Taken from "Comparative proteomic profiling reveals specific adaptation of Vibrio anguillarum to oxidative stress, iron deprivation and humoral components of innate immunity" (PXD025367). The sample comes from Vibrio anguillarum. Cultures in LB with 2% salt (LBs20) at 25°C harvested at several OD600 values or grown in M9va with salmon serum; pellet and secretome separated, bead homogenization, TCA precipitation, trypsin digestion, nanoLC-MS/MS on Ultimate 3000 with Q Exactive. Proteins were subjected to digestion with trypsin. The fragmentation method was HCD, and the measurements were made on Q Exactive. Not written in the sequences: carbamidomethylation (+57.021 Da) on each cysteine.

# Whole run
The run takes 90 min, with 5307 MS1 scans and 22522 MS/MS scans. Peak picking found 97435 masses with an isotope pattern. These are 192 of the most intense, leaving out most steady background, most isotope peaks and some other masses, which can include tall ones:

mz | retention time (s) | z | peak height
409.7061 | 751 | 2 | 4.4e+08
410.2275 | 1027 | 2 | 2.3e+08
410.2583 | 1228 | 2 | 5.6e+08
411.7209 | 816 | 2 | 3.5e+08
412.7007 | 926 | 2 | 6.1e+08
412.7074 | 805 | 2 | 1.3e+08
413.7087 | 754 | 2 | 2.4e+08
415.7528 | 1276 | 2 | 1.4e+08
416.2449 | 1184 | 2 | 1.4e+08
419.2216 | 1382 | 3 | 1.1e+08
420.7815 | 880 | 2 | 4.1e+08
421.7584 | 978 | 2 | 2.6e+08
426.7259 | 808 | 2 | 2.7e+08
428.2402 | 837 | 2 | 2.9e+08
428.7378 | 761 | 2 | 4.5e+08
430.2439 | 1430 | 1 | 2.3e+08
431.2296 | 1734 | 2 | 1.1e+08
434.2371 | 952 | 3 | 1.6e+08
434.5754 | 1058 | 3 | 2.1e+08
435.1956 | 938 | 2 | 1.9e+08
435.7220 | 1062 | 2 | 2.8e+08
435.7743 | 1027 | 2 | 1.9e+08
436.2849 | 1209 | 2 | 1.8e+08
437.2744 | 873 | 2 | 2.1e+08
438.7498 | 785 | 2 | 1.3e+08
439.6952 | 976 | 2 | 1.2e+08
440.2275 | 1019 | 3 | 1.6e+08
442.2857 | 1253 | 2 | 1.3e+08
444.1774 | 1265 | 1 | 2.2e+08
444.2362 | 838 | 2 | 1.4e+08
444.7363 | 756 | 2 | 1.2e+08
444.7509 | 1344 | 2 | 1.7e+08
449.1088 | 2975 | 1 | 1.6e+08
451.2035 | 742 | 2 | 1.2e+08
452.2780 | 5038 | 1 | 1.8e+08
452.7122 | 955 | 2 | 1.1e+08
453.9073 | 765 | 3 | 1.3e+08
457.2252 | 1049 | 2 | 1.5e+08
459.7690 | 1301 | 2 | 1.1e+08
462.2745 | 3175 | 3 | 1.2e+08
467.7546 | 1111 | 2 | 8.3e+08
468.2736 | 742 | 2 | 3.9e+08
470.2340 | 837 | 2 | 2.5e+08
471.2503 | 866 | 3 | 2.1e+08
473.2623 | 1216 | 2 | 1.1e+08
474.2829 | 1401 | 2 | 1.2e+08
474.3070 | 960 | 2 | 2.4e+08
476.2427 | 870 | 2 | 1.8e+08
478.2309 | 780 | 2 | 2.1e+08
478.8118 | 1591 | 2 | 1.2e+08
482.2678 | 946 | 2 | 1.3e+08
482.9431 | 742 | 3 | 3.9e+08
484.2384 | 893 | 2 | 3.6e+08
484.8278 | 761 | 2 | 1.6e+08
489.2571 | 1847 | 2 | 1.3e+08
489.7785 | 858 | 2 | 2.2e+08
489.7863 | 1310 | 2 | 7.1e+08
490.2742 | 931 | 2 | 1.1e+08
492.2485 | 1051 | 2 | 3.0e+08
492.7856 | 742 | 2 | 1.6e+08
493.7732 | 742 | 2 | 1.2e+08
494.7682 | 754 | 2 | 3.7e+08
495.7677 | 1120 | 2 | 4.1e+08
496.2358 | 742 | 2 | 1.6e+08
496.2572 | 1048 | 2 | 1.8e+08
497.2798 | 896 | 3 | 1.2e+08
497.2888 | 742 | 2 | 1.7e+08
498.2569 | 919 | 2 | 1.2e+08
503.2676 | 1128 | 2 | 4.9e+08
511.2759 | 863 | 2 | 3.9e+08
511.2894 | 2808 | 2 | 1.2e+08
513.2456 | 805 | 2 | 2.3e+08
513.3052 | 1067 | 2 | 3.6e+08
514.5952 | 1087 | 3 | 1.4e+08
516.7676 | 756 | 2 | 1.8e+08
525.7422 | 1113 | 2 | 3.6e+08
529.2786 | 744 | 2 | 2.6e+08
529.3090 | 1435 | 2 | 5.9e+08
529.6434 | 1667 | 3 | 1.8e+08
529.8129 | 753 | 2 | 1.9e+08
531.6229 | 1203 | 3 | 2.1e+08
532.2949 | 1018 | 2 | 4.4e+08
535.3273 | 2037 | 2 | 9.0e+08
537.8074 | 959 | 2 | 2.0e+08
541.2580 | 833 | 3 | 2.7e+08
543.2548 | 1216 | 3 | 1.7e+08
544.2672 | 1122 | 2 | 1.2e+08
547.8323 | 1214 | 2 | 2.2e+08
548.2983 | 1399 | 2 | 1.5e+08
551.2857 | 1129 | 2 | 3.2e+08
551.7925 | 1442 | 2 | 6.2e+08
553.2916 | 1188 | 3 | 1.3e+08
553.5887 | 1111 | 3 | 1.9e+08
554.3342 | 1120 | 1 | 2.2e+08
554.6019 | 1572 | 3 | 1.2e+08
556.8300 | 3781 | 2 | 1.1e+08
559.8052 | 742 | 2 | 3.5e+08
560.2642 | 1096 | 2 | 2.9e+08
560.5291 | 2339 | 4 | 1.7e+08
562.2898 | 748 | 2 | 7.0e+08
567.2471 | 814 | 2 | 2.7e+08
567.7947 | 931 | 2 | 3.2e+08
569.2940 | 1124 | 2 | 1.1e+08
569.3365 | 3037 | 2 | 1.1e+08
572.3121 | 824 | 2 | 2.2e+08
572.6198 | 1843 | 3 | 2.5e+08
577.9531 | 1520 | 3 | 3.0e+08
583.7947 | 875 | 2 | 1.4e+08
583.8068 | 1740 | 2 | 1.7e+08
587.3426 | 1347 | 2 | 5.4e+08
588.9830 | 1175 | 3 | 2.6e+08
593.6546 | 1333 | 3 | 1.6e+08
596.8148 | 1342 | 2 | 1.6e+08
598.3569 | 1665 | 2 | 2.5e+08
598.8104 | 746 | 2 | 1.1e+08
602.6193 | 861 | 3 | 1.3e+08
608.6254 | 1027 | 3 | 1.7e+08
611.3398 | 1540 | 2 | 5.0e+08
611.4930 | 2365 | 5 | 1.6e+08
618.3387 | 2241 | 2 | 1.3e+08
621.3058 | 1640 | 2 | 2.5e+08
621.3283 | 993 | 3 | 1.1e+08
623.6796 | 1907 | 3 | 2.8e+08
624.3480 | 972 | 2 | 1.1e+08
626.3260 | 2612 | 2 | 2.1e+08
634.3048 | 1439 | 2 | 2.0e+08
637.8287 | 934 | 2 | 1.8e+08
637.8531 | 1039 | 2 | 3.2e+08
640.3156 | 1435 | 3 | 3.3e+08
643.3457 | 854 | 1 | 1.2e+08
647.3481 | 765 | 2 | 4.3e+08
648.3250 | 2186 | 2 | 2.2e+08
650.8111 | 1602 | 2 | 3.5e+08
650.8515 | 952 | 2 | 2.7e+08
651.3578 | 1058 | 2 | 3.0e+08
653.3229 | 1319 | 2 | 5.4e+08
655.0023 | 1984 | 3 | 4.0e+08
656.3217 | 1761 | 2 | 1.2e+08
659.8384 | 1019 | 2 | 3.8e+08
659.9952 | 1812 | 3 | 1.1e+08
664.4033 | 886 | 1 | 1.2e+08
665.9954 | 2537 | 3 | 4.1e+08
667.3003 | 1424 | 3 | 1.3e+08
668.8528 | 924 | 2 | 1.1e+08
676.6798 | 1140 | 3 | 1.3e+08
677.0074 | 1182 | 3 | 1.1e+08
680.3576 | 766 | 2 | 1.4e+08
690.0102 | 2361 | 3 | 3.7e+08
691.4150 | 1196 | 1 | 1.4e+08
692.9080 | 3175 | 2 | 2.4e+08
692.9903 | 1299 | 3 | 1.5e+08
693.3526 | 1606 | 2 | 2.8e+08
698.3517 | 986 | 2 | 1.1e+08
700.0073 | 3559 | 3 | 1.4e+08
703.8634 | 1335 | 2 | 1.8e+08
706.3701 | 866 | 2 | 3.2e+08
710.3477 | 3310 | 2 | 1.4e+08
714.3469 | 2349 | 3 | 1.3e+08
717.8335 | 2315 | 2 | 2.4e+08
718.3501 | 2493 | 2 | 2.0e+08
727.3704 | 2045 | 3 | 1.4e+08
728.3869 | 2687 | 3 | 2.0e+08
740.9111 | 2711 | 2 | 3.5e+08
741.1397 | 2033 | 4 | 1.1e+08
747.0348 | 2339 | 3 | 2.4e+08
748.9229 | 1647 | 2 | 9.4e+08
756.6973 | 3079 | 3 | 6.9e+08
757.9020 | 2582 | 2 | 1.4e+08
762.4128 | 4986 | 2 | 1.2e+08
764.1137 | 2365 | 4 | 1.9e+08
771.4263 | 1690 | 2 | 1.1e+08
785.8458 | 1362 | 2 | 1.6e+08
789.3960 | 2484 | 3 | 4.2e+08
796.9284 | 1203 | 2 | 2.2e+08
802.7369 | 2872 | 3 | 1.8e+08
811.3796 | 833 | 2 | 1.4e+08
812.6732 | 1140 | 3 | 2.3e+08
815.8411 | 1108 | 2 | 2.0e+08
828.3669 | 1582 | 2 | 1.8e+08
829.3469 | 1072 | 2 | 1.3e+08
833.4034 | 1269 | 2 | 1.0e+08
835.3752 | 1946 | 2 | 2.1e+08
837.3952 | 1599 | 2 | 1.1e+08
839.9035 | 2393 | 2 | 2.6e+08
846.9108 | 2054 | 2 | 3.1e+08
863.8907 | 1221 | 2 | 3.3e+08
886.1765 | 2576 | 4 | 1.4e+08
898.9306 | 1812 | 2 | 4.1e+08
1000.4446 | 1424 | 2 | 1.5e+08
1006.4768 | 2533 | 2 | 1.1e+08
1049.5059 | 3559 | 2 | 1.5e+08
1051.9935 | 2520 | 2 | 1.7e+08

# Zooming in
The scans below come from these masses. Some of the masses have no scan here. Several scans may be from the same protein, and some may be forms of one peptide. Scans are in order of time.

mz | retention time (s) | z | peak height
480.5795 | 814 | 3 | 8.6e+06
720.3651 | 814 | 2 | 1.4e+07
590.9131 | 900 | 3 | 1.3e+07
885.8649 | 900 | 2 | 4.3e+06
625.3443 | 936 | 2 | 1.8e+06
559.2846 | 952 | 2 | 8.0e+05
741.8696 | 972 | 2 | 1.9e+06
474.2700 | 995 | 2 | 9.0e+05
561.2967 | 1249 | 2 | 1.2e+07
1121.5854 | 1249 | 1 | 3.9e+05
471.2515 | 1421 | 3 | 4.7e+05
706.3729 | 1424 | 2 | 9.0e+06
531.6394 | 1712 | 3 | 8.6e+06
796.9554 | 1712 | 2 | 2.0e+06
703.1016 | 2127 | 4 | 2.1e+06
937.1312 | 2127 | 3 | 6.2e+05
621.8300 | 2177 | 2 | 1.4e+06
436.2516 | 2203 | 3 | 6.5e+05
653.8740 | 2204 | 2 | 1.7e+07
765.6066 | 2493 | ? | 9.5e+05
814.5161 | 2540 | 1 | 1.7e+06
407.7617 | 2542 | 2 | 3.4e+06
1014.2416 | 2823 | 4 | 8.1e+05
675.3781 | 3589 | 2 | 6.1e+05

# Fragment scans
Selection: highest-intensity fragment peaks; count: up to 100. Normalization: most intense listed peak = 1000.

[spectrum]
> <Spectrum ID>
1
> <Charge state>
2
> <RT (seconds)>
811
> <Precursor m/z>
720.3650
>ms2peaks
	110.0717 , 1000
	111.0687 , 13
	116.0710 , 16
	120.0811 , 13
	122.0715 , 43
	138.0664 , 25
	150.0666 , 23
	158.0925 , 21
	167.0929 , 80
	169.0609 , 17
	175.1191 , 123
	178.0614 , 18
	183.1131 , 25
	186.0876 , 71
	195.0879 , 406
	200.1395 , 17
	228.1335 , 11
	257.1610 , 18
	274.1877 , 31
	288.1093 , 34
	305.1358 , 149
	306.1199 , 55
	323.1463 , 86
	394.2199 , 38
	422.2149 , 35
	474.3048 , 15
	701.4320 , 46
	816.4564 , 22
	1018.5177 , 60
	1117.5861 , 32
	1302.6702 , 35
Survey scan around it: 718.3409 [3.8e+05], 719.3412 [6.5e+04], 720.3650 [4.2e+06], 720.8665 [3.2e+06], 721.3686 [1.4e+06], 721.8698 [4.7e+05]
Shortlist: {"HGQVSDDNITVVR": "99%"}
Protein: 6,7-dimethyl-8-ribityllumazine synthase (ribE, A0A191W5V5)
Fragment ions:
175.12: y1
274.19: y2
474.30: y4
701.43: y6
816.46: y7
1018.52: y9
1117.59: y10
1302.67: y12
195.09: b2
323.15: b3
422.21: b4
158.09: y1-NH3
257.16: y2-NH3
305.14: b3-H2O
306.12: b3-NH3
167.09: a2
394.22: a4
186.09: int. GQ
200.14: int. QV-CO
228.13: int. QV
110.07: Imm-H

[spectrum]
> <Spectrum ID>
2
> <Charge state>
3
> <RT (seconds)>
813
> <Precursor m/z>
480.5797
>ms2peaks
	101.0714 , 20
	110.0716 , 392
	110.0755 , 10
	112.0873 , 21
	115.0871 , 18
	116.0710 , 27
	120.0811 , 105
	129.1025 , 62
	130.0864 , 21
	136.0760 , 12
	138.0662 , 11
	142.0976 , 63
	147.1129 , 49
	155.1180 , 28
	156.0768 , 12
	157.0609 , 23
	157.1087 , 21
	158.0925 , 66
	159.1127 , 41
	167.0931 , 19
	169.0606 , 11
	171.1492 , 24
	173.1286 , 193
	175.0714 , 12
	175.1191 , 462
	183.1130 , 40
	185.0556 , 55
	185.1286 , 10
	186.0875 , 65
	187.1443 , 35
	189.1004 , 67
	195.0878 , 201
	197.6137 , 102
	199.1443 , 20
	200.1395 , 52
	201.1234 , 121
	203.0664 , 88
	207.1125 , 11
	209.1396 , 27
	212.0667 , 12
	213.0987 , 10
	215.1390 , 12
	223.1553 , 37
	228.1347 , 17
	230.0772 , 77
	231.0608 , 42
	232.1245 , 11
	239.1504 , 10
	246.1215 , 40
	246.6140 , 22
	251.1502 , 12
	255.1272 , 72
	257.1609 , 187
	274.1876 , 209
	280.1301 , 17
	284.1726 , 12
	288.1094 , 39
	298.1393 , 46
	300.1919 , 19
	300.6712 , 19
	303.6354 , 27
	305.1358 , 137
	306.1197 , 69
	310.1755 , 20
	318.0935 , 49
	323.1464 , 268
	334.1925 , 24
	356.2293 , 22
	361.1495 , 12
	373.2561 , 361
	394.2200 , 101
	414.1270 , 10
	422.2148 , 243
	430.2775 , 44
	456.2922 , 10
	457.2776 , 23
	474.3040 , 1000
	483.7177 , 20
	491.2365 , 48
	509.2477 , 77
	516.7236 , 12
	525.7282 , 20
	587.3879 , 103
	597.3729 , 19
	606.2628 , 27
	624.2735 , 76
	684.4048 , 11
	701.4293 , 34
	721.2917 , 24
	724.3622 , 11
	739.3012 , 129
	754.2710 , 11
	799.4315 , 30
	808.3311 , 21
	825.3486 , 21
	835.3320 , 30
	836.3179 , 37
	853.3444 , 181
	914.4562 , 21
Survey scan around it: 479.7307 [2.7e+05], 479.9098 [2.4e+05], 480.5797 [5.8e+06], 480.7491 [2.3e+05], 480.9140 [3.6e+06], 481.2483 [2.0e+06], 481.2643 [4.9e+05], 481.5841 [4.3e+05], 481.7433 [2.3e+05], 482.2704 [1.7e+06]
The same neutral mass as scan 1, in a different charge state and at about the same time. The peaks in common include that scan's b2, b3, b4, y1, y2, y4 and y6.
Shortlist: {"HGQVSDDNITVVR": "99%"}
Protein: 6,7-dimethyl-8-ribityllumazine synthase (ribE, A0A191W5V5)
Fragment ions:
175.12: y1
274.19: y2
373.26: y3
474.30: y4
587.39: y5
701.43: y6
195.09: b2
323.15: b3
422.21: b4
509.25: b5
255.13: b5++
624.27: b6
739.30: b7
853.34: b8
483.72: b9++
157.11: y1-H2O
158.09: y1-NH3
257.16: y2-NH3
356.23: y3-NH3
456.29: y4-H2O
457.28: y4-NH3
684.40: y6-NH3
799.43: y7-NH3
914.46: y8-NH3
305.14: b3-H2O
306.12: b3-NH3
491.24: b5-H2O
246.12: b5-H2O++
246.61: b5-NH3++
606.26: b6-H2O
303.64: b6-H2O++
721.29: b7-H2O
361.15: b7-H2O++
835.33: b8-H2O
836.32: b8-NH3
525.73: b10-NH3++
167.09: a2
394.22: a4
825.35: a8
171.15: int. VV-CO
173.13: int. TV-CO
175.07: int. SD-CO
183.11: int. TV-H2O
185.06: int. SD-H2O
186.09: int. GQ
187.14: int. IT-CO
199.14: int. VV
200.14: int. QV-CO
201.12: int. TV
203.07: int. SD
215.14: int. IT
228.13: int. QV
230.08: int. DN
231.06: int. DD
300.19: int. TVV
318.09: int. SDD
101.07: Imm-Q
110.07: Imm-H
112.09: Imm-R-NH3

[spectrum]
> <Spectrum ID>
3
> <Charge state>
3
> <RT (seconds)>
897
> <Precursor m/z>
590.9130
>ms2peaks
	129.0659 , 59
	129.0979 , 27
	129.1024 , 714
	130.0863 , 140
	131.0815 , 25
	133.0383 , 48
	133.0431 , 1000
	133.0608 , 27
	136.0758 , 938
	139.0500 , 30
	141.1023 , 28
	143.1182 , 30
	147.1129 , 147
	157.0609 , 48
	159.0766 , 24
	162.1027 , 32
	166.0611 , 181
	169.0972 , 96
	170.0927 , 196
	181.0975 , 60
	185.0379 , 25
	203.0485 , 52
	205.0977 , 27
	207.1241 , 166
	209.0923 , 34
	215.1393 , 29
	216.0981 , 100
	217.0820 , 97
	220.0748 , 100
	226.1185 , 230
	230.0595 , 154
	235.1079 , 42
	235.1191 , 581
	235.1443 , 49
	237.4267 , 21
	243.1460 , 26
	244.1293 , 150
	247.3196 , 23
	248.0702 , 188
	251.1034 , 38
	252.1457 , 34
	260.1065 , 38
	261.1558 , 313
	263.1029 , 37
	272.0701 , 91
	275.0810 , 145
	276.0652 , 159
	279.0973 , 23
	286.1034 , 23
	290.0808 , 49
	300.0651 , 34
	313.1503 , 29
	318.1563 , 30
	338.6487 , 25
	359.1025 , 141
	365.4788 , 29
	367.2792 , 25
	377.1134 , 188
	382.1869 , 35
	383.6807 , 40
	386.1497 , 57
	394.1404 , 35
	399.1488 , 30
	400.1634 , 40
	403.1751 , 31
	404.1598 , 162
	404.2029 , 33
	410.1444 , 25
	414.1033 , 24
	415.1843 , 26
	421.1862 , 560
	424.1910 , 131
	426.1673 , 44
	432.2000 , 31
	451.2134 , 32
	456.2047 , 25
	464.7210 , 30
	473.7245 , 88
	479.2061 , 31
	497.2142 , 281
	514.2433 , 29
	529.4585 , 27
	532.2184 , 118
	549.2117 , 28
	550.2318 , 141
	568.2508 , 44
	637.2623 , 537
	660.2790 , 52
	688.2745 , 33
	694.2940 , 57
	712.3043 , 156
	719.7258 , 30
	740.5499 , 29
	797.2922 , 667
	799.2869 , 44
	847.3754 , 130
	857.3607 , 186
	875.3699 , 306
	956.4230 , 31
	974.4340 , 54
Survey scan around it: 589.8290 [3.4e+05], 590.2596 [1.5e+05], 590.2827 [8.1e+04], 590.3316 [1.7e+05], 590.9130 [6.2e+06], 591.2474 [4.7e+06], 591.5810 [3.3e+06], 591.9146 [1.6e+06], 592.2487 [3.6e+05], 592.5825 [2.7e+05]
Shortlist: {"GGTPHFDYVCSECNK": "99%"}
Protein: 6,7-dimethyl-8-ribityllumazine synthase (ribE, A0A191W5V5)
Fragment ions:
147.11: y1
261.16: y2
131.08: y2++
421.19: y3
550.23: y4
637.26: y5
797.29: y6
399.15: y6++
857.36: y14++
216.10: b3
313.15: b4
712.30: b7
875.37: b8
974.43: b9
129.10: y1-H2O
130.09: y1-NH3
243.15: y2-H2O
244.13: y2-NH3
403.18: y3-H2O
404.16: y3-NH3
532.22: y4-H2O
432.20: b5-H2O
694.29: b7-H2O
956.42: b9-H2O
847.38: a8
159.08: int. GT
207.12: int. PH-CO
217.08: int. SE
220.07: int. CS-CO
230.06: int. CS-H2O
235.11: int. FD-CO
235.12: int. PH
248.07: int. CS
251.10: int. DY-CO
260.11: int. VC
263.10: int. FD
272.07: int. EC-H2O
275.08: int. CN
279.10: int. DY
290.08: int. EC
359.10: int. CSE-H2O
377.11: int. CSE
382.19: int. PHF
400.16: int. HFD
426.17: int. FDY
497.21: int. PHFD
660.28: int. PHFDY
133.04: Imm-C(cam)
136.08: Imm-Y

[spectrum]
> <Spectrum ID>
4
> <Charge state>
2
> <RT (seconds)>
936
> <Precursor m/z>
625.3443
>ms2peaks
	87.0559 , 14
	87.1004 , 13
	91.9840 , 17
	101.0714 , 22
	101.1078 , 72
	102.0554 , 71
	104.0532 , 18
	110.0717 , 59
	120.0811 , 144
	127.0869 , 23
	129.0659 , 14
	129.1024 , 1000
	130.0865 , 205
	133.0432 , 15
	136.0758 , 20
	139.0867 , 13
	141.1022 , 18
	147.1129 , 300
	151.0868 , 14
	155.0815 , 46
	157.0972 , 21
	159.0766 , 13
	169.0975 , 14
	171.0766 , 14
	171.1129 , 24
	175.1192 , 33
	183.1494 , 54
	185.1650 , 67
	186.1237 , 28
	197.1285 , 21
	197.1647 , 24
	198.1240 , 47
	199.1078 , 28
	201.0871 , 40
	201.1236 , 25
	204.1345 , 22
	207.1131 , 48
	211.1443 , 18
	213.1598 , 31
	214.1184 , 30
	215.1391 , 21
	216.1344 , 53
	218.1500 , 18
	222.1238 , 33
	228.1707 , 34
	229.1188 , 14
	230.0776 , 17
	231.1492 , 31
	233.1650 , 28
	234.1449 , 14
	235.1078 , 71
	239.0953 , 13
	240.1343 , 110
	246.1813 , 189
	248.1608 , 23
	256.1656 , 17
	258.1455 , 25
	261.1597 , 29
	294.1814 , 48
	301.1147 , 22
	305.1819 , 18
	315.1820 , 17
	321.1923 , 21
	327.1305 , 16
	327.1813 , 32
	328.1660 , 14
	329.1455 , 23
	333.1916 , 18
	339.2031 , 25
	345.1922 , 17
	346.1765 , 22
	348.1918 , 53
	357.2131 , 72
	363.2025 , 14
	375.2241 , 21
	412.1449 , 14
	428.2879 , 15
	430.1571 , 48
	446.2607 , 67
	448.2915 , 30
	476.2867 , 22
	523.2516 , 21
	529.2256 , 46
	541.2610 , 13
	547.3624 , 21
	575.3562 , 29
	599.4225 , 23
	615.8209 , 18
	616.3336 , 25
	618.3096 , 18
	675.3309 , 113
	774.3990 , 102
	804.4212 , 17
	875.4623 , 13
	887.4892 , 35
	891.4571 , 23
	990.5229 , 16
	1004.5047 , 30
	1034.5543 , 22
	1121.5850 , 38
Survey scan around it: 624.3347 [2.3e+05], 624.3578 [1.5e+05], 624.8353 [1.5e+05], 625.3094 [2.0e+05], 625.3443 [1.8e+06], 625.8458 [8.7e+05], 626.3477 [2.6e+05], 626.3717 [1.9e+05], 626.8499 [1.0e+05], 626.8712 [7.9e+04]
Shortlist: {"KSFLVGGDAEVK": "99%"}
Protein: Cobalamin biosynthesis protein CobQ (EAY07_18995, A0A1Y0NTL1)
Fragment ions:
147.11: y1
246.18: y2
375.22: y3
446.26: y4
618.31: y6
675.33: y7
774.40: y8
887.49: y9
1034.55: y10
1121.59: y11
216.13: b2
363.20: b3
476.29: b4
575.36: b5
804.42: b8
875.46: b9
1004.50: b10
129.10: y1-H2O
130.09: y1-NH3
228.17: y2-H2O
357.21: y3-H2O
198.12: b2-H2O
199.11: b2-NH3
345.19: b3-H2O
346.18: b3-NH3
101.11: a1
448.29: a4
547.36: a5
616.33: precursor-H2O++
214.12: int. VGG
230.08: int. GGD
301.11: int. GGDA
329.15: int. VGGD
348.19: int. SFL
102.06: Imm-E
120.08: Imm-F

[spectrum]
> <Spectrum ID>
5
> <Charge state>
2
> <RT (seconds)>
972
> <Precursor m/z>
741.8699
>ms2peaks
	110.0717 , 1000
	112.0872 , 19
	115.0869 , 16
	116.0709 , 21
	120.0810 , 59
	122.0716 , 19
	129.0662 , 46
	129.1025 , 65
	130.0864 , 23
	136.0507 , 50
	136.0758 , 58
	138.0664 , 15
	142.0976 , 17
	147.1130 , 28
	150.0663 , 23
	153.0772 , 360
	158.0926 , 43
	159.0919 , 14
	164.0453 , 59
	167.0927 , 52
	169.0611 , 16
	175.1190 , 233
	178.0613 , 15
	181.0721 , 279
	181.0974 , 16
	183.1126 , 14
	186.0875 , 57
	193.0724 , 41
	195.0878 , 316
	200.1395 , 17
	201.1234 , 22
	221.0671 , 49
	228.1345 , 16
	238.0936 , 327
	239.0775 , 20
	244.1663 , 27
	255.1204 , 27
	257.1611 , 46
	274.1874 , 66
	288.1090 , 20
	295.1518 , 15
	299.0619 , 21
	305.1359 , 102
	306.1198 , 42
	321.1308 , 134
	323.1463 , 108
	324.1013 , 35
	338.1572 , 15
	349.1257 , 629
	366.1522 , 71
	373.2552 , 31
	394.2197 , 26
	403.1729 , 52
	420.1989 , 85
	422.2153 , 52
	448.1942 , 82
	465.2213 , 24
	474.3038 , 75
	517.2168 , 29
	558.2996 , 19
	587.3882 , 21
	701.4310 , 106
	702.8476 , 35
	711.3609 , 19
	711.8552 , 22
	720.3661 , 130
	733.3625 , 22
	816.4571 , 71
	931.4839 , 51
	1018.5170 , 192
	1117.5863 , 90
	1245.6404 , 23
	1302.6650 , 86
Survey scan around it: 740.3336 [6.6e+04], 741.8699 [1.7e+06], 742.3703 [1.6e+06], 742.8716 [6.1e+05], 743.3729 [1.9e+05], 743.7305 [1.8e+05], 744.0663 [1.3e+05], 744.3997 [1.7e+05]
Against scan 2, the neutral mass is about 43.01 Da heavier. Shared peaks include scan 2's y1, y2, y3, y4, y5 and y6. Shifted by that mass: that scan's b2 to 238.09, b3 to 366.15, b4 to 465.22.
Shortlist: {"[Carbamyl]-HGQVSDDNITVVR": "85%", "none of these": "15%"}
Protein: 6,7-dimethyl-8-ribityllumazine synthase (ribE, A0A191W5V5)
Fragment ions:
175.12: y1
274.19: y2
373.26: y3
474.30: y4
587.39: y5
701.43: y6
816.46: y7
931.48: y8
1018.52: y9
1117.59: y10
1245.64: y11
1302.67: y12
181.07: b1
238.09: b2
366.15: b3
465.22: b4
158.09: y1-NH3
257.16: y2-NH3
349.13: b3-NH3
448.19: b4-NH3
153.08: a1
338.16: a3
733.36: precursor-NH3++
183.11: int. TV-H2O
186.09: int. GQ
200.14: int. QV-CO
201.12: int. TV
228.13: int. QV
110.07: Imm-H
112.09: Imm-R-NH3

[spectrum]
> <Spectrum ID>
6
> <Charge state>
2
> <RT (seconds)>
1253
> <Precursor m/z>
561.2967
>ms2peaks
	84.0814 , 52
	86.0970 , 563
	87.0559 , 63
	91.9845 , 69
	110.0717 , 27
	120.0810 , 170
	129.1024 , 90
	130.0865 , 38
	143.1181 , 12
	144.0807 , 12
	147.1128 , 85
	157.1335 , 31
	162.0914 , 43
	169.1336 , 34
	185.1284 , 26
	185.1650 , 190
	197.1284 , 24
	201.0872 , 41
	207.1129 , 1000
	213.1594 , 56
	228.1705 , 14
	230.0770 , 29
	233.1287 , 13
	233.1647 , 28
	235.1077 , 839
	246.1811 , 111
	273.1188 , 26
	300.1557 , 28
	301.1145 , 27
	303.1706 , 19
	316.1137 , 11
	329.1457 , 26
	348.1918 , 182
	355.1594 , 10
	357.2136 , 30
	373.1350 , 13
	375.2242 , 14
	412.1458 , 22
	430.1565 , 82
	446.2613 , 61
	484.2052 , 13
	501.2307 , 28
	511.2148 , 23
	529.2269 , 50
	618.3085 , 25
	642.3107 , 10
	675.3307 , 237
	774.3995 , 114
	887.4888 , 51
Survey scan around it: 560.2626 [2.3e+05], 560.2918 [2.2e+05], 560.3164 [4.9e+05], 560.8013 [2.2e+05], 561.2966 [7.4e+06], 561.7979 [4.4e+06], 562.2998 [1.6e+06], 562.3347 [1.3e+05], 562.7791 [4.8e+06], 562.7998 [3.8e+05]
Compared with scan 4, the neutral mass is about 128.10 Da lighter. Shared peaks include scan 4's y1, y2, y3, y4, y6, y7, y8 and y9. Shifted by that mass: scan 4's b3 to 235.11 (b2 here), b4 to 348.19 (b3 here).
Shortlist: {"SFLVGGDAEVK": "99%"}
Protein: Cobalamin biosynthesis protein CobQ (EAY07_18995, A0A1Y0NTL1)
Fragment ions:
147.11: y1
246.18: y2
375.22: y3
446.26: y4
618.31: y6
675.33: y7
774.40: y8
887.49: y9
235.11: b2
348.19: b3
129.10: y1-H2O
130.09: y1-NH3
228.17: y2-H2O
357.21: y3-H2O
207.11: a2
185.17: int. LV-CO
201.09: int. AE
213.16: int. LV
230.08: int. GGD
300.16: int. AEV
301.11: int. GGDA
316.11: int. DAE
329.15: int. VGGD
373.14: int. GDAE
84.08: Imm-K-NH3
86.10: Imm-L/I
120.08: Imm-F

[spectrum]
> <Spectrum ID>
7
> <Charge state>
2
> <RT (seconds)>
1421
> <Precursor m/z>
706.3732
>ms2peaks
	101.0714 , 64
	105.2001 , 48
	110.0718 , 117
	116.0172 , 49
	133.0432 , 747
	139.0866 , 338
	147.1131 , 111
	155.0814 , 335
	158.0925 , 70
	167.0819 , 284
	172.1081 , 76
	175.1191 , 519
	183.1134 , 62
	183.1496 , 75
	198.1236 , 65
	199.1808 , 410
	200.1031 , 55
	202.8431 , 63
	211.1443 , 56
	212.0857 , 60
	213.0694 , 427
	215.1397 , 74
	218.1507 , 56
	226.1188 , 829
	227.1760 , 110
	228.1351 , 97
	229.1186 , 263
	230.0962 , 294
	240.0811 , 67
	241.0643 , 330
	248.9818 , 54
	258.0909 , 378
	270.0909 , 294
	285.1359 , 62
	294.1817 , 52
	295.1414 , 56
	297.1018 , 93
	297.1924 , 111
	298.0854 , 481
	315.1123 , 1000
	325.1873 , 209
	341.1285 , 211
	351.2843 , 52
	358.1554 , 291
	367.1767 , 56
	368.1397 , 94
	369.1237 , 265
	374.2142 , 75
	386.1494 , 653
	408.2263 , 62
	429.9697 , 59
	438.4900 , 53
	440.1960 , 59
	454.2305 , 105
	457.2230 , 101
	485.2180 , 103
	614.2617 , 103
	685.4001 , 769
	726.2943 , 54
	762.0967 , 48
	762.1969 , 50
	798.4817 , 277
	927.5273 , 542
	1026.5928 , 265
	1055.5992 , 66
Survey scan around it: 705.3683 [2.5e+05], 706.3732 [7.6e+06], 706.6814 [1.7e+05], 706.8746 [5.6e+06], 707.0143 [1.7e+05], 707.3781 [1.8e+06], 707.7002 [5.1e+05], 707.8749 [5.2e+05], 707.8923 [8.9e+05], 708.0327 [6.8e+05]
Shortlist: {"CPGAVELPLTAQR": "99%"}
Protein: 6,7-dimethyl-8-ribityllumazine synthase (ribE, A0A191W5V5)
Fragment ions:
175.12: y1
374.21: y3
685.40: y6
798.48: y7
927.53: y8
1026.59: y9
258.09: b2
315.11: b3
386.15: b4
485.22: b5
614.26: b6
158.09: y1-NH3
240.08: b2-H2O
297.10: b3-H2O
368.14: b4-H2O
133.04: a1
230.10: a2
358.16: a4
457.22: a5
155.08: int. PG
172.11: int. AQ-CO
183.15: int. LP-CO
200.10: int. AQ
211.14: int. LP
215.14: int. LT
226.12: int. PGA
228.14: int. GAV
229.12: int. VE
325.19: int. PGAV
454.23: int. PGAVE
101.07: Imm-Q

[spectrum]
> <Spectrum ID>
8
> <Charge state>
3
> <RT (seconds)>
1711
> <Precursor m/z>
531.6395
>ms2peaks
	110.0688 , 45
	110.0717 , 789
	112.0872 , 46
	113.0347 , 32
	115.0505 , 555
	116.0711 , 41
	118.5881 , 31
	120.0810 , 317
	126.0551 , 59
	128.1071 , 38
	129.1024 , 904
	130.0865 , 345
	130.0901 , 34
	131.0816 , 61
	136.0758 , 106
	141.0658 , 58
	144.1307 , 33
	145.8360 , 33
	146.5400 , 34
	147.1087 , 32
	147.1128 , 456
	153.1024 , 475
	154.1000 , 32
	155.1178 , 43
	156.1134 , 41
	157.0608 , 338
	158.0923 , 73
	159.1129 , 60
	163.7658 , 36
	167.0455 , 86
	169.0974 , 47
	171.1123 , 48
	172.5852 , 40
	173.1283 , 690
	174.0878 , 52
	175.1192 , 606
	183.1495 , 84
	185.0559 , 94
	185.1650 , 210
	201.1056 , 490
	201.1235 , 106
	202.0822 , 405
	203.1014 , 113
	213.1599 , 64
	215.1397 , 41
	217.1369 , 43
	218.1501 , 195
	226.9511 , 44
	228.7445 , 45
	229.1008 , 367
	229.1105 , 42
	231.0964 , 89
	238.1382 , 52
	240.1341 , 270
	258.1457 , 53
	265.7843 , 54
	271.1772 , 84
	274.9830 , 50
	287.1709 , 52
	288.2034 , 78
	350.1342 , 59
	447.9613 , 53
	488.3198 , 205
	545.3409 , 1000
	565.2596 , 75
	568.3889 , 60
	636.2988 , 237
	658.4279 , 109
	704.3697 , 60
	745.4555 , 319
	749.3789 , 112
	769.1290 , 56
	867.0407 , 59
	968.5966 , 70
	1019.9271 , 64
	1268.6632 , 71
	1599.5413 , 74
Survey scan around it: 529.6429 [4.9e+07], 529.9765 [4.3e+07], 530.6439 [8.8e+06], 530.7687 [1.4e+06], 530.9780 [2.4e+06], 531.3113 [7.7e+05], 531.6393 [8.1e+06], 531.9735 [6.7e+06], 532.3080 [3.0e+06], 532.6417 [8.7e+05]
Shortlist: {"TGKYDAIVSLGTVIR": "99%"}
Protein: 6,7-dimethyl-8-ribityllumazine synthase (ribE, A0A191W5V5)
Fragment ions:
175.12: y1
288.20: y2
488.32: y4
545.34: y5
658.43: y6
745.46: y7
287.17: b3
565.26: b5
636.30: b6
749.38: b7
158.09: y1-NH3
271.18: y2-NH3
141.07: b2-H2O
131.08: a2
240.13: int. SLG-H2O
258.15: int. SLG
350.13: int. YDA
112.09: Imm-R-NH3
136.08: Imm-Y

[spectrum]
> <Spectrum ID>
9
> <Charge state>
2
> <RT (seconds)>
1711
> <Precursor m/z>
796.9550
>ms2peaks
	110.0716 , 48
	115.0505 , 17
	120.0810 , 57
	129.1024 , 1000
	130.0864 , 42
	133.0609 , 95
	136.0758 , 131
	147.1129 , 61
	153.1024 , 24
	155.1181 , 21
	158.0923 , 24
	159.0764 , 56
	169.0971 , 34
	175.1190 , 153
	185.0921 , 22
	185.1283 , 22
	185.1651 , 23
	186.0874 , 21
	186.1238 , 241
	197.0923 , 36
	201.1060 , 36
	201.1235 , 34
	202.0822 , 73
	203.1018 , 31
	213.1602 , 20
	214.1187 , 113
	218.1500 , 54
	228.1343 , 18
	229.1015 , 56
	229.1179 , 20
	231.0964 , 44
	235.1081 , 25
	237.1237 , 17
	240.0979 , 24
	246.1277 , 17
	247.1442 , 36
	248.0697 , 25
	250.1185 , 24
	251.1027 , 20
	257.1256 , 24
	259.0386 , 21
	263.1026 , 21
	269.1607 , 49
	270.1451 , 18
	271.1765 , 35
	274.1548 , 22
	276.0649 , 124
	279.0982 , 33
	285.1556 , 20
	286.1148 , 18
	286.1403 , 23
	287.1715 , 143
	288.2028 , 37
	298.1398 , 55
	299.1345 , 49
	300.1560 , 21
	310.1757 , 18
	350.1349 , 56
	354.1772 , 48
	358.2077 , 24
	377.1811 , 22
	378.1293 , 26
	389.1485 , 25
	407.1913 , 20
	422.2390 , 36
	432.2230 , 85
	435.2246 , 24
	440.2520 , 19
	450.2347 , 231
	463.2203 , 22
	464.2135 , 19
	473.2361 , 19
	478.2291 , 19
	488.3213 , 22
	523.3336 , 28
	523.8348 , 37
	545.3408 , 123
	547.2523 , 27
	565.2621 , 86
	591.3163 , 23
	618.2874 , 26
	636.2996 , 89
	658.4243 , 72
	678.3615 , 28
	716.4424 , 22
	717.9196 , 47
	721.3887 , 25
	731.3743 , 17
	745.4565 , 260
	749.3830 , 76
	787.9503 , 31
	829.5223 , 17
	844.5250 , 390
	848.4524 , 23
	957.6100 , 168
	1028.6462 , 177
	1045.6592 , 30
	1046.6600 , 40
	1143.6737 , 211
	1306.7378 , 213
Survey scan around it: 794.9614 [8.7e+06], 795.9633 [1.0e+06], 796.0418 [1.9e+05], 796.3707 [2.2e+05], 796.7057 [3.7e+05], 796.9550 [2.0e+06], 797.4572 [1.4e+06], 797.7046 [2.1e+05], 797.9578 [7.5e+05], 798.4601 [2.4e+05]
The same neutral mass as scan 8, at another charge and at about the same time. Recurring here: scan 8's b6, b7, y1, y2, y4, y5, y6 and y7.
Shortlist: {"TGKYDAIVSLGTVIR": "99%"}
Protein: 6,7-dimethyl-8-ribityllumazine synthase (ribE, A0A191W5V5)
Fragment ions:
175.12: y1
288.20: y2
488.32: y4
545.34: y5
658.42: y6
745.46: y7
844.53: y8
957.61: y9
1028.65: y10
1143.67: y11
1306.74: y12
717.92: y13++
159.08: b2
287.17: b3
450.23: b4
565.26: b5
636.30: b6
749.38: b7
848.45: b8
158.09: y1-NH3
271.18: y2-NH3
269.16: b3-H2O
270.15: b3-NH3
432.22: b4-H2O
547.25: b5-H2O
618.29: b6-H2O
731.37: b7-H2O
422.24: a4
721.39: a7
787.95: precursor-H2O++
185.13: int. AI
185.17: int. IV-CO
186.12: int. GK
201.12: int. SL
213.16: int. IV
251.10: int. YD-CO
279.10: int. YD
300.16: int. DAI
350.13: int. YDA
407.19: int. KYD
463.22: int. YDAI
464.21: int. GKYD
478.23: int. KYDA
136.08: Imm-Y

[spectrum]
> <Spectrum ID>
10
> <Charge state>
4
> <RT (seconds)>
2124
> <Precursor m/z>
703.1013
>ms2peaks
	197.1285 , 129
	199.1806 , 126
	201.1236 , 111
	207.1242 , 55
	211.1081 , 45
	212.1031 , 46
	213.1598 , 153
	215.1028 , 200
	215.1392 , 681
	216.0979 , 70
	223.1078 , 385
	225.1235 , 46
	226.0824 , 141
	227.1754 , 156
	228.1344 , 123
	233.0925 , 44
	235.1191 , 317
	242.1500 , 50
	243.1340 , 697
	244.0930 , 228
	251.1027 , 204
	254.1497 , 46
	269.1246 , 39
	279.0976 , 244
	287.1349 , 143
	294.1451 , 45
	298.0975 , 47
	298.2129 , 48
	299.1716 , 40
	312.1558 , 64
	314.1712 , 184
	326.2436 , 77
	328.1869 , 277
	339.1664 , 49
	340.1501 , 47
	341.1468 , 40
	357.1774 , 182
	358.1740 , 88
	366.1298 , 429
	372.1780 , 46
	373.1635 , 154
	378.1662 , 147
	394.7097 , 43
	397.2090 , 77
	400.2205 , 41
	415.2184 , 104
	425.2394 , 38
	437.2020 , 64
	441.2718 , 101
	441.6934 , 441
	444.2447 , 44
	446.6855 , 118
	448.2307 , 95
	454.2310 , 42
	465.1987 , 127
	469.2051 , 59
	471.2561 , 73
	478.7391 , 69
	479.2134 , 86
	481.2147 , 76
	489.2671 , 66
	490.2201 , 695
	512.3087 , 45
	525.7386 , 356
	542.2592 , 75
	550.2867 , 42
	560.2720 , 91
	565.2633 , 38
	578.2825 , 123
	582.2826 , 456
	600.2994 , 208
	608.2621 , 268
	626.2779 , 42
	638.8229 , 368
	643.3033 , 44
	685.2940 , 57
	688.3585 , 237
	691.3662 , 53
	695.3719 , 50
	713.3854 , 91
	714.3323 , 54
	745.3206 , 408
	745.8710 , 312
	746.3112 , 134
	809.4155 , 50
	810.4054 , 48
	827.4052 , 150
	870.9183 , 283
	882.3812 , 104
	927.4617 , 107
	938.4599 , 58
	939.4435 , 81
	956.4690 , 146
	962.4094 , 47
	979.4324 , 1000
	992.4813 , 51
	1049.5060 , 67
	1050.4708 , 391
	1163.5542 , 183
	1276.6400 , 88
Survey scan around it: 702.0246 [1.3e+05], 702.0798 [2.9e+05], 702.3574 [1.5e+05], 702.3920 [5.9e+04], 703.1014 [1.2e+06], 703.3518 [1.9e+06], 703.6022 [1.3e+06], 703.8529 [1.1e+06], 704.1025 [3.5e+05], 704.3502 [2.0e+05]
Shortlist: {"LEATGQLNELSYDVLLAPHHCSWR": "99%"}
Protein: Cobalamin biosynthesis protein CobQ (EAY07_18995, A0A1Y0NTL1)
Fragment ions:
448.23: y3
608.26: y4
745.32: y5
373.16: y5++
882.38: y6
441.69: y6++
979.43: y7
490.22: y7++
1050.47: y8
525.74: y8++
1163.55: y9
582.28: y9++
1276.64: y10
638.82: y10++
688.36: y11++
745.87: y12++
827.41: y13++
870.92: y14++
927.46: y15++
243.13: b2
314.17: b3
415.22: b4
600.30: b6
713.39: b7
956.47: b9
962.41: y7-NH3
481.21: y7-H2O++
225.12: b2-H2O
397.21: b4-H2O
454.23: b5-H2O
695.37: b7-H2O
809.42: b8-H2O
810.41: b8-NH3
938.46: b9-H2O
939.44: b9-NH3
215.14: a2
199.18: int. LL-CO
201.12: int. LS
207.12: int. PH-CO
213.16: int. VL
215.10: int. DV
216.10: int. NE-CO
223.11: int. SY-CO
226.08: int. NE-H2O
227.18: int. LL
228.13: int. LN
233.09: int. SY-H2O
235.12: int. PH
242.15: int. QL
244.09: int. NE
251.10: int. SY
269.12: int. TGQ-H2O
279.10: int. YD
287.13: int. TGQ
298.10: int. HC
298.21: int. LLA
299.17: int. GQL
326.24: int. VLL
328.19: int. DVL
339.17: int. LNE-H2O
357.18: int. LNE
358.17: int. ATGQ
366.13: int. SYD
372.18: int. PHH
378.17: int. YDV
400.22: int. TGQL
441.27: int. DVLL
465.20: int. SYDV
479.21: int. LSYD

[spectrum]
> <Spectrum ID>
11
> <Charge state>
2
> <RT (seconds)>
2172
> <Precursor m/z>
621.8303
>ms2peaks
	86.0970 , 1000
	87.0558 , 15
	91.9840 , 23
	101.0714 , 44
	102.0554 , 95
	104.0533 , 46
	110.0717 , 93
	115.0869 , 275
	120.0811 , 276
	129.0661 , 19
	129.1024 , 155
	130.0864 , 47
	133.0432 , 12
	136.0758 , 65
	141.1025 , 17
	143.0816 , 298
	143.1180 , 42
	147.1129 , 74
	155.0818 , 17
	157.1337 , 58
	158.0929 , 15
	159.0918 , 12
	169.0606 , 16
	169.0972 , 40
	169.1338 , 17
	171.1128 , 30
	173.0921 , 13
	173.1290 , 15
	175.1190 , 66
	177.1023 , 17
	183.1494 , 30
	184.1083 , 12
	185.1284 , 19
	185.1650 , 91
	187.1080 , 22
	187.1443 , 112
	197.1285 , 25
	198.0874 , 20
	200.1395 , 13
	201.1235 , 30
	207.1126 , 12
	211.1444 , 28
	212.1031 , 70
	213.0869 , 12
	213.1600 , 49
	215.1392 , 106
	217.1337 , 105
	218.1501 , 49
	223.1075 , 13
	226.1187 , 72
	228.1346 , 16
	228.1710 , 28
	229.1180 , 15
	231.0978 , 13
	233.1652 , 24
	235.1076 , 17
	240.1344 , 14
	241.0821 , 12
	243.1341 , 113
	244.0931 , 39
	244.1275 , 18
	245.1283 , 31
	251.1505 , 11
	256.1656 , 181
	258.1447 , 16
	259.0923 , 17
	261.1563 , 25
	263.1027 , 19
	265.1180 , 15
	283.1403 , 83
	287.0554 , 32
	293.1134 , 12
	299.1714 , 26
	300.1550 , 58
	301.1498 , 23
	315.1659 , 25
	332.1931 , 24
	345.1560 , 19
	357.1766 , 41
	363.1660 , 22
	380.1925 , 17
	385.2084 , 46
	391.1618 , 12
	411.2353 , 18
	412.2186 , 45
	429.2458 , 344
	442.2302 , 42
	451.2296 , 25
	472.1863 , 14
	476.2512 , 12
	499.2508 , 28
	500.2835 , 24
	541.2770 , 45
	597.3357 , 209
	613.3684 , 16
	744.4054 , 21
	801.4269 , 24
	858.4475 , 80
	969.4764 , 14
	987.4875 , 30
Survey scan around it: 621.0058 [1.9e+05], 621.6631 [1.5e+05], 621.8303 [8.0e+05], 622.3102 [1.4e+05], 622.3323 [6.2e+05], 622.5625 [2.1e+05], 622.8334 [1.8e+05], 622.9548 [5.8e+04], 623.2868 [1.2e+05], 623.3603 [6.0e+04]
Shortlist: {"[Carbamyl]-VIEGGFPAPNAK": "90%"}
Protein: 6,7-dimethyl-8-ribityllumazine synthase (ribE, A0A191W5V5)
Fragment ions:
147.11: y1
218.15: y2
332.19: y3
429.25: y4
500.28: y5
597.34: y6
299.17: y6++
744.41: y7
801.43: y8
858.45: y9
987.49: y10
143.08: b1
256.17: b2
385.21: b3
442.23: b4
499.25: b5
129.10: y1-H2O
130.09: y1-NH3
200.14: y2-H2O
201.12: y2-NH3
315.17: y3-NH3
411.24: y4-H2O
412.22: y4-NH3
969.48: y10-H2O
115.09: a1
228.17: a2
141.10: int. PA-CO
169.10: int. PA
184.11: int. PN-CO
212.10: int. PN
215.14: int. IE-CO
217.13: int. FP-CO
243.13: int. IE
244.09: int. EGG
245.13: int. FP
283.14: int. APN
300.16: int. IEG
357.18: int. IEGG
380.19: int. PAPN
391.16: int. EGGF
451.23: int. PAPNA
86.10: Imm-L/I
87.06: Imm-N
102.06: Imm-E
120.08: Imm-F

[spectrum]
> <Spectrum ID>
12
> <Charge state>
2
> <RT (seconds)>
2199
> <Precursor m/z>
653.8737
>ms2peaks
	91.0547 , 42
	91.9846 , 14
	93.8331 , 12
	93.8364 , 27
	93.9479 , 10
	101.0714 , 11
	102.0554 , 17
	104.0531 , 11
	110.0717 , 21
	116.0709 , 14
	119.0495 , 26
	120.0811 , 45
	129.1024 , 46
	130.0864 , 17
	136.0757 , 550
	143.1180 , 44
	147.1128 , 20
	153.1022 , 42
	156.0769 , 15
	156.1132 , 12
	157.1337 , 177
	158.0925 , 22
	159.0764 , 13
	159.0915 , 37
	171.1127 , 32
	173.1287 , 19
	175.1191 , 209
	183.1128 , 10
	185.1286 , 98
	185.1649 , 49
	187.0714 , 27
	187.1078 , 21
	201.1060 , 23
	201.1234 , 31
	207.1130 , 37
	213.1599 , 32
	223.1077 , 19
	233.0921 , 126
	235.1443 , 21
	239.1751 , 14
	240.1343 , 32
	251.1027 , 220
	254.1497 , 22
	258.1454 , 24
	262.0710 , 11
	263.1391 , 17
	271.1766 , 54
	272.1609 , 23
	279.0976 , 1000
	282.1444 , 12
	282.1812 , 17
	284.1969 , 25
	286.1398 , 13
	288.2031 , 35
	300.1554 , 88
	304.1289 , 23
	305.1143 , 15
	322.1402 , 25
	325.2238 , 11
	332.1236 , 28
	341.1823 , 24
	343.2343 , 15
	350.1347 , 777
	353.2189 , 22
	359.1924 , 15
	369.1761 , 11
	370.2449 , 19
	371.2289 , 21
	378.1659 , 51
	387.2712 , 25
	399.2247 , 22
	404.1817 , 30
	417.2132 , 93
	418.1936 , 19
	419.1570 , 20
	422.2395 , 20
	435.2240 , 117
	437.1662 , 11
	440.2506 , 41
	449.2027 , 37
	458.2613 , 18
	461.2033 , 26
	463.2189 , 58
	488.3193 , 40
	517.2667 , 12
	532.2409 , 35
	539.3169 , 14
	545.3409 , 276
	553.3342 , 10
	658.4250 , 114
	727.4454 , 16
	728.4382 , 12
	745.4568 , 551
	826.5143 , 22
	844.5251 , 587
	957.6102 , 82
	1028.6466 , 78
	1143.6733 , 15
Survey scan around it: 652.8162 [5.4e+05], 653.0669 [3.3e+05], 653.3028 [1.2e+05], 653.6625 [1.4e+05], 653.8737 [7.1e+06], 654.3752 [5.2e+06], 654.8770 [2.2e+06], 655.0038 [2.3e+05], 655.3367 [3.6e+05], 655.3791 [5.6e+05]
Compared with scan 9, this peptide measures about 286.16 Da lighter. The peaks in common include that scan's y4, y5, y6, y7, y8, y9, y10 and y11. Shifted by that mass: scan 9's b5 to 279.10 (b2 here), b6 to 350.13 (b3 here), b7 to 463.22 (b4 here).
Shortlist: {"YDAIVSLGTVIR": "99%"}
Protein: 6,7-dimethyl-8-ribityllumazine synthase (ribE, A0A191W5V5)
Fragment ions:
175.12: y1
288.20: y2
387.27: y3
488.32: y4
545.34: y5
658.43: y6
745.46: y7
844.53: y8
957.61: y9
1028.65: y10
1143.67: y11
279.10: b2
350.13: b3
463.22: b4
158.09: y1-NH3
271.18: y2-NH3
370.24: y3-NH3
727.45: y7-H2O
826.51: y8-H2O
332.12: b3-H2O
251.10: a2
322.14: a3
435.22: a4
143.12: int. LG-CO
157.13: int. AI-CO
159.08: int. GT
171.11: int. LG
173.13: int. SL-CO
183.11: int. SL-H2O
185.13: int. AI
185.16: int. IV-CO
187.07: int. DA
187.11: int. VS
201.12: int. SL
213.16: int. IV
240.13: int. SLG-H2O
254.15: int. LGT-H2O
258.15: int. SLG
272.16: int. LGT
284.20: int. AIV
300.16: int. DAI
359.19: int. SLGT
371.23: int. AIVS
399.22: int. DAIV
136.08: Imm-Y

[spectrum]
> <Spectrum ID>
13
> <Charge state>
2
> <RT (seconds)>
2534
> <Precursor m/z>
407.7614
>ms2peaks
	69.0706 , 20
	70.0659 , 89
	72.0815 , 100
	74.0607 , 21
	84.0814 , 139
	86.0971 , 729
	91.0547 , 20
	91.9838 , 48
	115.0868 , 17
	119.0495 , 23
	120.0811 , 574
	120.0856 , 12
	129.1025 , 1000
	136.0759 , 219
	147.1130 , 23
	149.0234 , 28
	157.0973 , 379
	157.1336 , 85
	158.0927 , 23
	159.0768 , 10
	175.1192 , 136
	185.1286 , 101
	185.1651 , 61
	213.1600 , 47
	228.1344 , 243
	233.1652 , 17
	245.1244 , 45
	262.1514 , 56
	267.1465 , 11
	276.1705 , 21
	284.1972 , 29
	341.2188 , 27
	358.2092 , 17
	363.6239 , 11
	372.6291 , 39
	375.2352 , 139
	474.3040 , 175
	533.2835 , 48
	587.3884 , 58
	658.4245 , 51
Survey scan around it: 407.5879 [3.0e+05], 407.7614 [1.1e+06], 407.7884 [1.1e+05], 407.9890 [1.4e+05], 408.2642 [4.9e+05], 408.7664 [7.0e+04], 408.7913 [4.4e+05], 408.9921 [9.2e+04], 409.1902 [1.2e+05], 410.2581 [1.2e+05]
Shortlist: {"[Carbamyl]-IAIVISR": "90%"}
Protein: 6,7-dimethyl-8-ribityllumazine synthase (ribE, A0A191W5V5)
Fragment ions:
175.12: y1
262.15: y2
375.24: y3
474.30: y4
587.39: y5
658.42: y6
157.10: b1
228.13: b2
341.22: b3
158.09: y1-NH3
245.12: y2-NH3
358.21: y3-NH3
129.10: a1
157.13: int. AI-CO
185.13: int. AI
185.17: int. IV-CO
213.16: int. IV
284.20: int. AIV
72.08: Imm-V
86.10: Imm-L/I

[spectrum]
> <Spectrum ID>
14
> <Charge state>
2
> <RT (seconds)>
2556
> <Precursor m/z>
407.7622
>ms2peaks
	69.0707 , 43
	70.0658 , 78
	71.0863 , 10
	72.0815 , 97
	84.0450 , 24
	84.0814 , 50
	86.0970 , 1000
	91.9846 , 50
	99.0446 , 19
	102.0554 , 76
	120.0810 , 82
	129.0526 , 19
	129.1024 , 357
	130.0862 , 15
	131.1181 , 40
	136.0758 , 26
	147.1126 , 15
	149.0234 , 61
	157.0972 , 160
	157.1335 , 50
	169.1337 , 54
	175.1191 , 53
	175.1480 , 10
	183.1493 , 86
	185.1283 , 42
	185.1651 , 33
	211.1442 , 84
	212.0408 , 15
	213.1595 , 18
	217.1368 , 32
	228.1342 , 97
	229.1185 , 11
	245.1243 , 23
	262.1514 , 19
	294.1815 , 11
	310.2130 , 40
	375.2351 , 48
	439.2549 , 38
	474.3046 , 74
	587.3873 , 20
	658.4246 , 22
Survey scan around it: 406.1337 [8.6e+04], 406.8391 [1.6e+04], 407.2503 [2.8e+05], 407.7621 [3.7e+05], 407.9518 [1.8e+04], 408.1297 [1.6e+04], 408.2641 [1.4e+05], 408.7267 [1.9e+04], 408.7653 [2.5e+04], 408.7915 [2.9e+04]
Same precursor as scan 13 and at about the same time. Shared peaks include scan 13's b1, b2, y1, y2, y3, y4, y5 and y6.
Shortlist: {"[Carbamyl]-IAIVISR": "90%"}
Protein: 6,7-dimethyl-8-ribityllumazine synthase (ribE, A0A191W5V5)
Fragment ions:
175.12: y1
262.15: y2
375.24: y3
474.30: y4
587.39: y5
658.42: y6
157.10: b1
228.13: b2
245.12: y2-NH3
129.10: a1
157.13: int. AI-CO
185.13: int. AI
185.17: int. IV-CO
213.16: int. IV
72.08: Imm-V
86.10: Imm-L/I

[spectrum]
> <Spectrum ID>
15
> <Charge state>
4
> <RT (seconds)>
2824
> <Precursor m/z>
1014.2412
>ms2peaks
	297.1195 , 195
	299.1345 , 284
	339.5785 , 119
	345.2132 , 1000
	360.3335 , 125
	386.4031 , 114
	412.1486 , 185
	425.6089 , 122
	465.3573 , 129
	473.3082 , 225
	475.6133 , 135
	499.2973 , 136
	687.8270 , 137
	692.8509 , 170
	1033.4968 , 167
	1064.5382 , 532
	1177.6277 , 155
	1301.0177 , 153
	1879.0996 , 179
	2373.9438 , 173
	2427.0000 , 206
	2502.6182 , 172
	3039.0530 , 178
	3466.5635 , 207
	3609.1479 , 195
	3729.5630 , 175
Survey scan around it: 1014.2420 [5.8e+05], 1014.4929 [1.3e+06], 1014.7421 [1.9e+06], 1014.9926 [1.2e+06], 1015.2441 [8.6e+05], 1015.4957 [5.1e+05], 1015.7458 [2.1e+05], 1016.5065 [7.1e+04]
Shortlist: {"ILTDSNGGQFLAVAEQGEDSDGNPNSLFITFDNNKPTK": "60%", "none of these": "40%"}
Protein: Cobalamin biosynthesis protein CobQ (EAY07_18995, A0A1Y0NTL1), if the peptide is right
Fragment ions:
345.21: y3
473.31: y4
1064.54: y9
1177.63: y10
1033.50: b10
299.13: int. PNS

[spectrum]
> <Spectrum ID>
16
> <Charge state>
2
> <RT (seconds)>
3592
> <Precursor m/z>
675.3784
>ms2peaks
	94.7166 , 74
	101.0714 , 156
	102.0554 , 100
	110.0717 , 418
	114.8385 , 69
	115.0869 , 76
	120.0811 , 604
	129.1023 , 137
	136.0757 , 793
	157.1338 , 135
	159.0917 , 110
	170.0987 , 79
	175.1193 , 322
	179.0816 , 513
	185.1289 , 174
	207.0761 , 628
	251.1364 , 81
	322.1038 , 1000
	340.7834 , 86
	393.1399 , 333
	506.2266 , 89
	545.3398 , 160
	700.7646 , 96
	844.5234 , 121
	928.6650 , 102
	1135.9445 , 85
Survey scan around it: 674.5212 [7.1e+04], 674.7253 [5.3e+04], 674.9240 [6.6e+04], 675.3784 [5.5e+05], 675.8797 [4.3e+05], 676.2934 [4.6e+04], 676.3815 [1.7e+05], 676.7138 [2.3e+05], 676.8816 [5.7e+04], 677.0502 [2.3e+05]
Against scan 12, the neutral mass is about 43.01 Da heavier. Shared peaks include that scan's y1, y5 and y8. Moved by the same mass: that scan's b2 to 322.10, b3 to 393.14, b4 to 506.23.
Shortlist: {"[Carbamyl]-YDAIVSLGTVIR": "85%", "none of these": "15%"}
Protein: 6,7-dimethyl-8-ribityllumazine synthase (ribE, A0A191W5V5)
Fragment ions:
175.12: y1
545.34: y5
844.52: y8
207.08: b1
322.10: b2
393.14: b3
506.23: b4
179.08: a1
157.13: int. AI-CO
185.13: int. AI
136.08: Imm-Y

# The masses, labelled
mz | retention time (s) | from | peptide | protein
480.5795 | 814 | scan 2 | HGQVSDDNITVVR | ribE
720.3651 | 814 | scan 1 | HGQVSDDNITVVR | ribE
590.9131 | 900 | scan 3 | GGTPHFDYVCSECNK | ribE
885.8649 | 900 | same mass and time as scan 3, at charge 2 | GGTPHFDYVCSECNK | ribE
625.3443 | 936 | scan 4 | KSFLVGGDAEVK | Cobalamin biosynthesis protein CobQ (A0A1Y0NTL1)
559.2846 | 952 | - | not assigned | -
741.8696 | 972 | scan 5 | [Carbamyl]-HGQVSDDNITVVR | ribE
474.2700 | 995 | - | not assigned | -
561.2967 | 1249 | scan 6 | SFLVGGDAEVK | Cobalamin biosynthesis protein CobQ (A0A1Y0NTL1)
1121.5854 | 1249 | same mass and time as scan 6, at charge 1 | SFLVGGDAEVK | Cobalamin biosynthesis protein CobQ (A0A1Y0NTL1)
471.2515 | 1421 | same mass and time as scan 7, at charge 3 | CPGAVELPLTAQR | ribE
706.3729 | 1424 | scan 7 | CPGAVELPLTAQR | ribE
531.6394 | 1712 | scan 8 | TGKYDAIVSLGTVIR | ribE
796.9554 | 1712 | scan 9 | TGKYDAIVSLGTVIR | ribE
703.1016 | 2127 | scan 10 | LEATGQLNELSYDVLLAPHHCSWR | Cobalamin biosynthesis protein CobQ (A0A1Y0NTL1)
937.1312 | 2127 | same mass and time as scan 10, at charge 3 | LEATGQLNELSYDVLLAPHHCSWR | Cobalamin biosynthesis protein CobQ (A0A1Y0NTL1)
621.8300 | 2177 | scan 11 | [Carbamyl]-VIEGGFPAPNAK | ribE
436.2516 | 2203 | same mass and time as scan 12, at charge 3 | YDAIVSLGTVIR | ribE
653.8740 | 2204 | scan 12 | YDAIVSLGTVIR | ribE
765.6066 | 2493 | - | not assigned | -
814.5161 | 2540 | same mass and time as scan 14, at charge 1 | [Carbamyl]-IAIVISR | ribE
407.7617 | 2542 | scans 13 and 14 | [Carbamyl]-IAIVISR | ribE
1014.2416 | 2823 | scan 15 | ILTDSNGGQFLAVAEQGEDSDGNPNSLFITFDNNKPTK (uncertain) | Cobalamin biosynthesis protein CobQ (A0A1Y0NTL1), if the peptide is right
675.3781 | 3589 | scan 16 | [Carbamyl]-YDAIVSLGTVIR | ribE

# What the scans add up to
- Scans 1, 2, 3, 5, 7, 8, 9, 11, 12, 13, 14 and 16: 7 peptides of 6,7-dimethyl-8-ribityllumazine synthase (ribE, A0A191W5V5). These scans cover residues 3-21, 41-66 and 70-99 of its 156 residues.
- Scans 4, 6 and 10: 3 peptides of Cobalamin biosynthesis protein CobQ (EAY07_18995, A0A1Y0NTL1). These scans cover residues 238-249 and 258-281 of its 401 residues. Scan 15 may belong here too.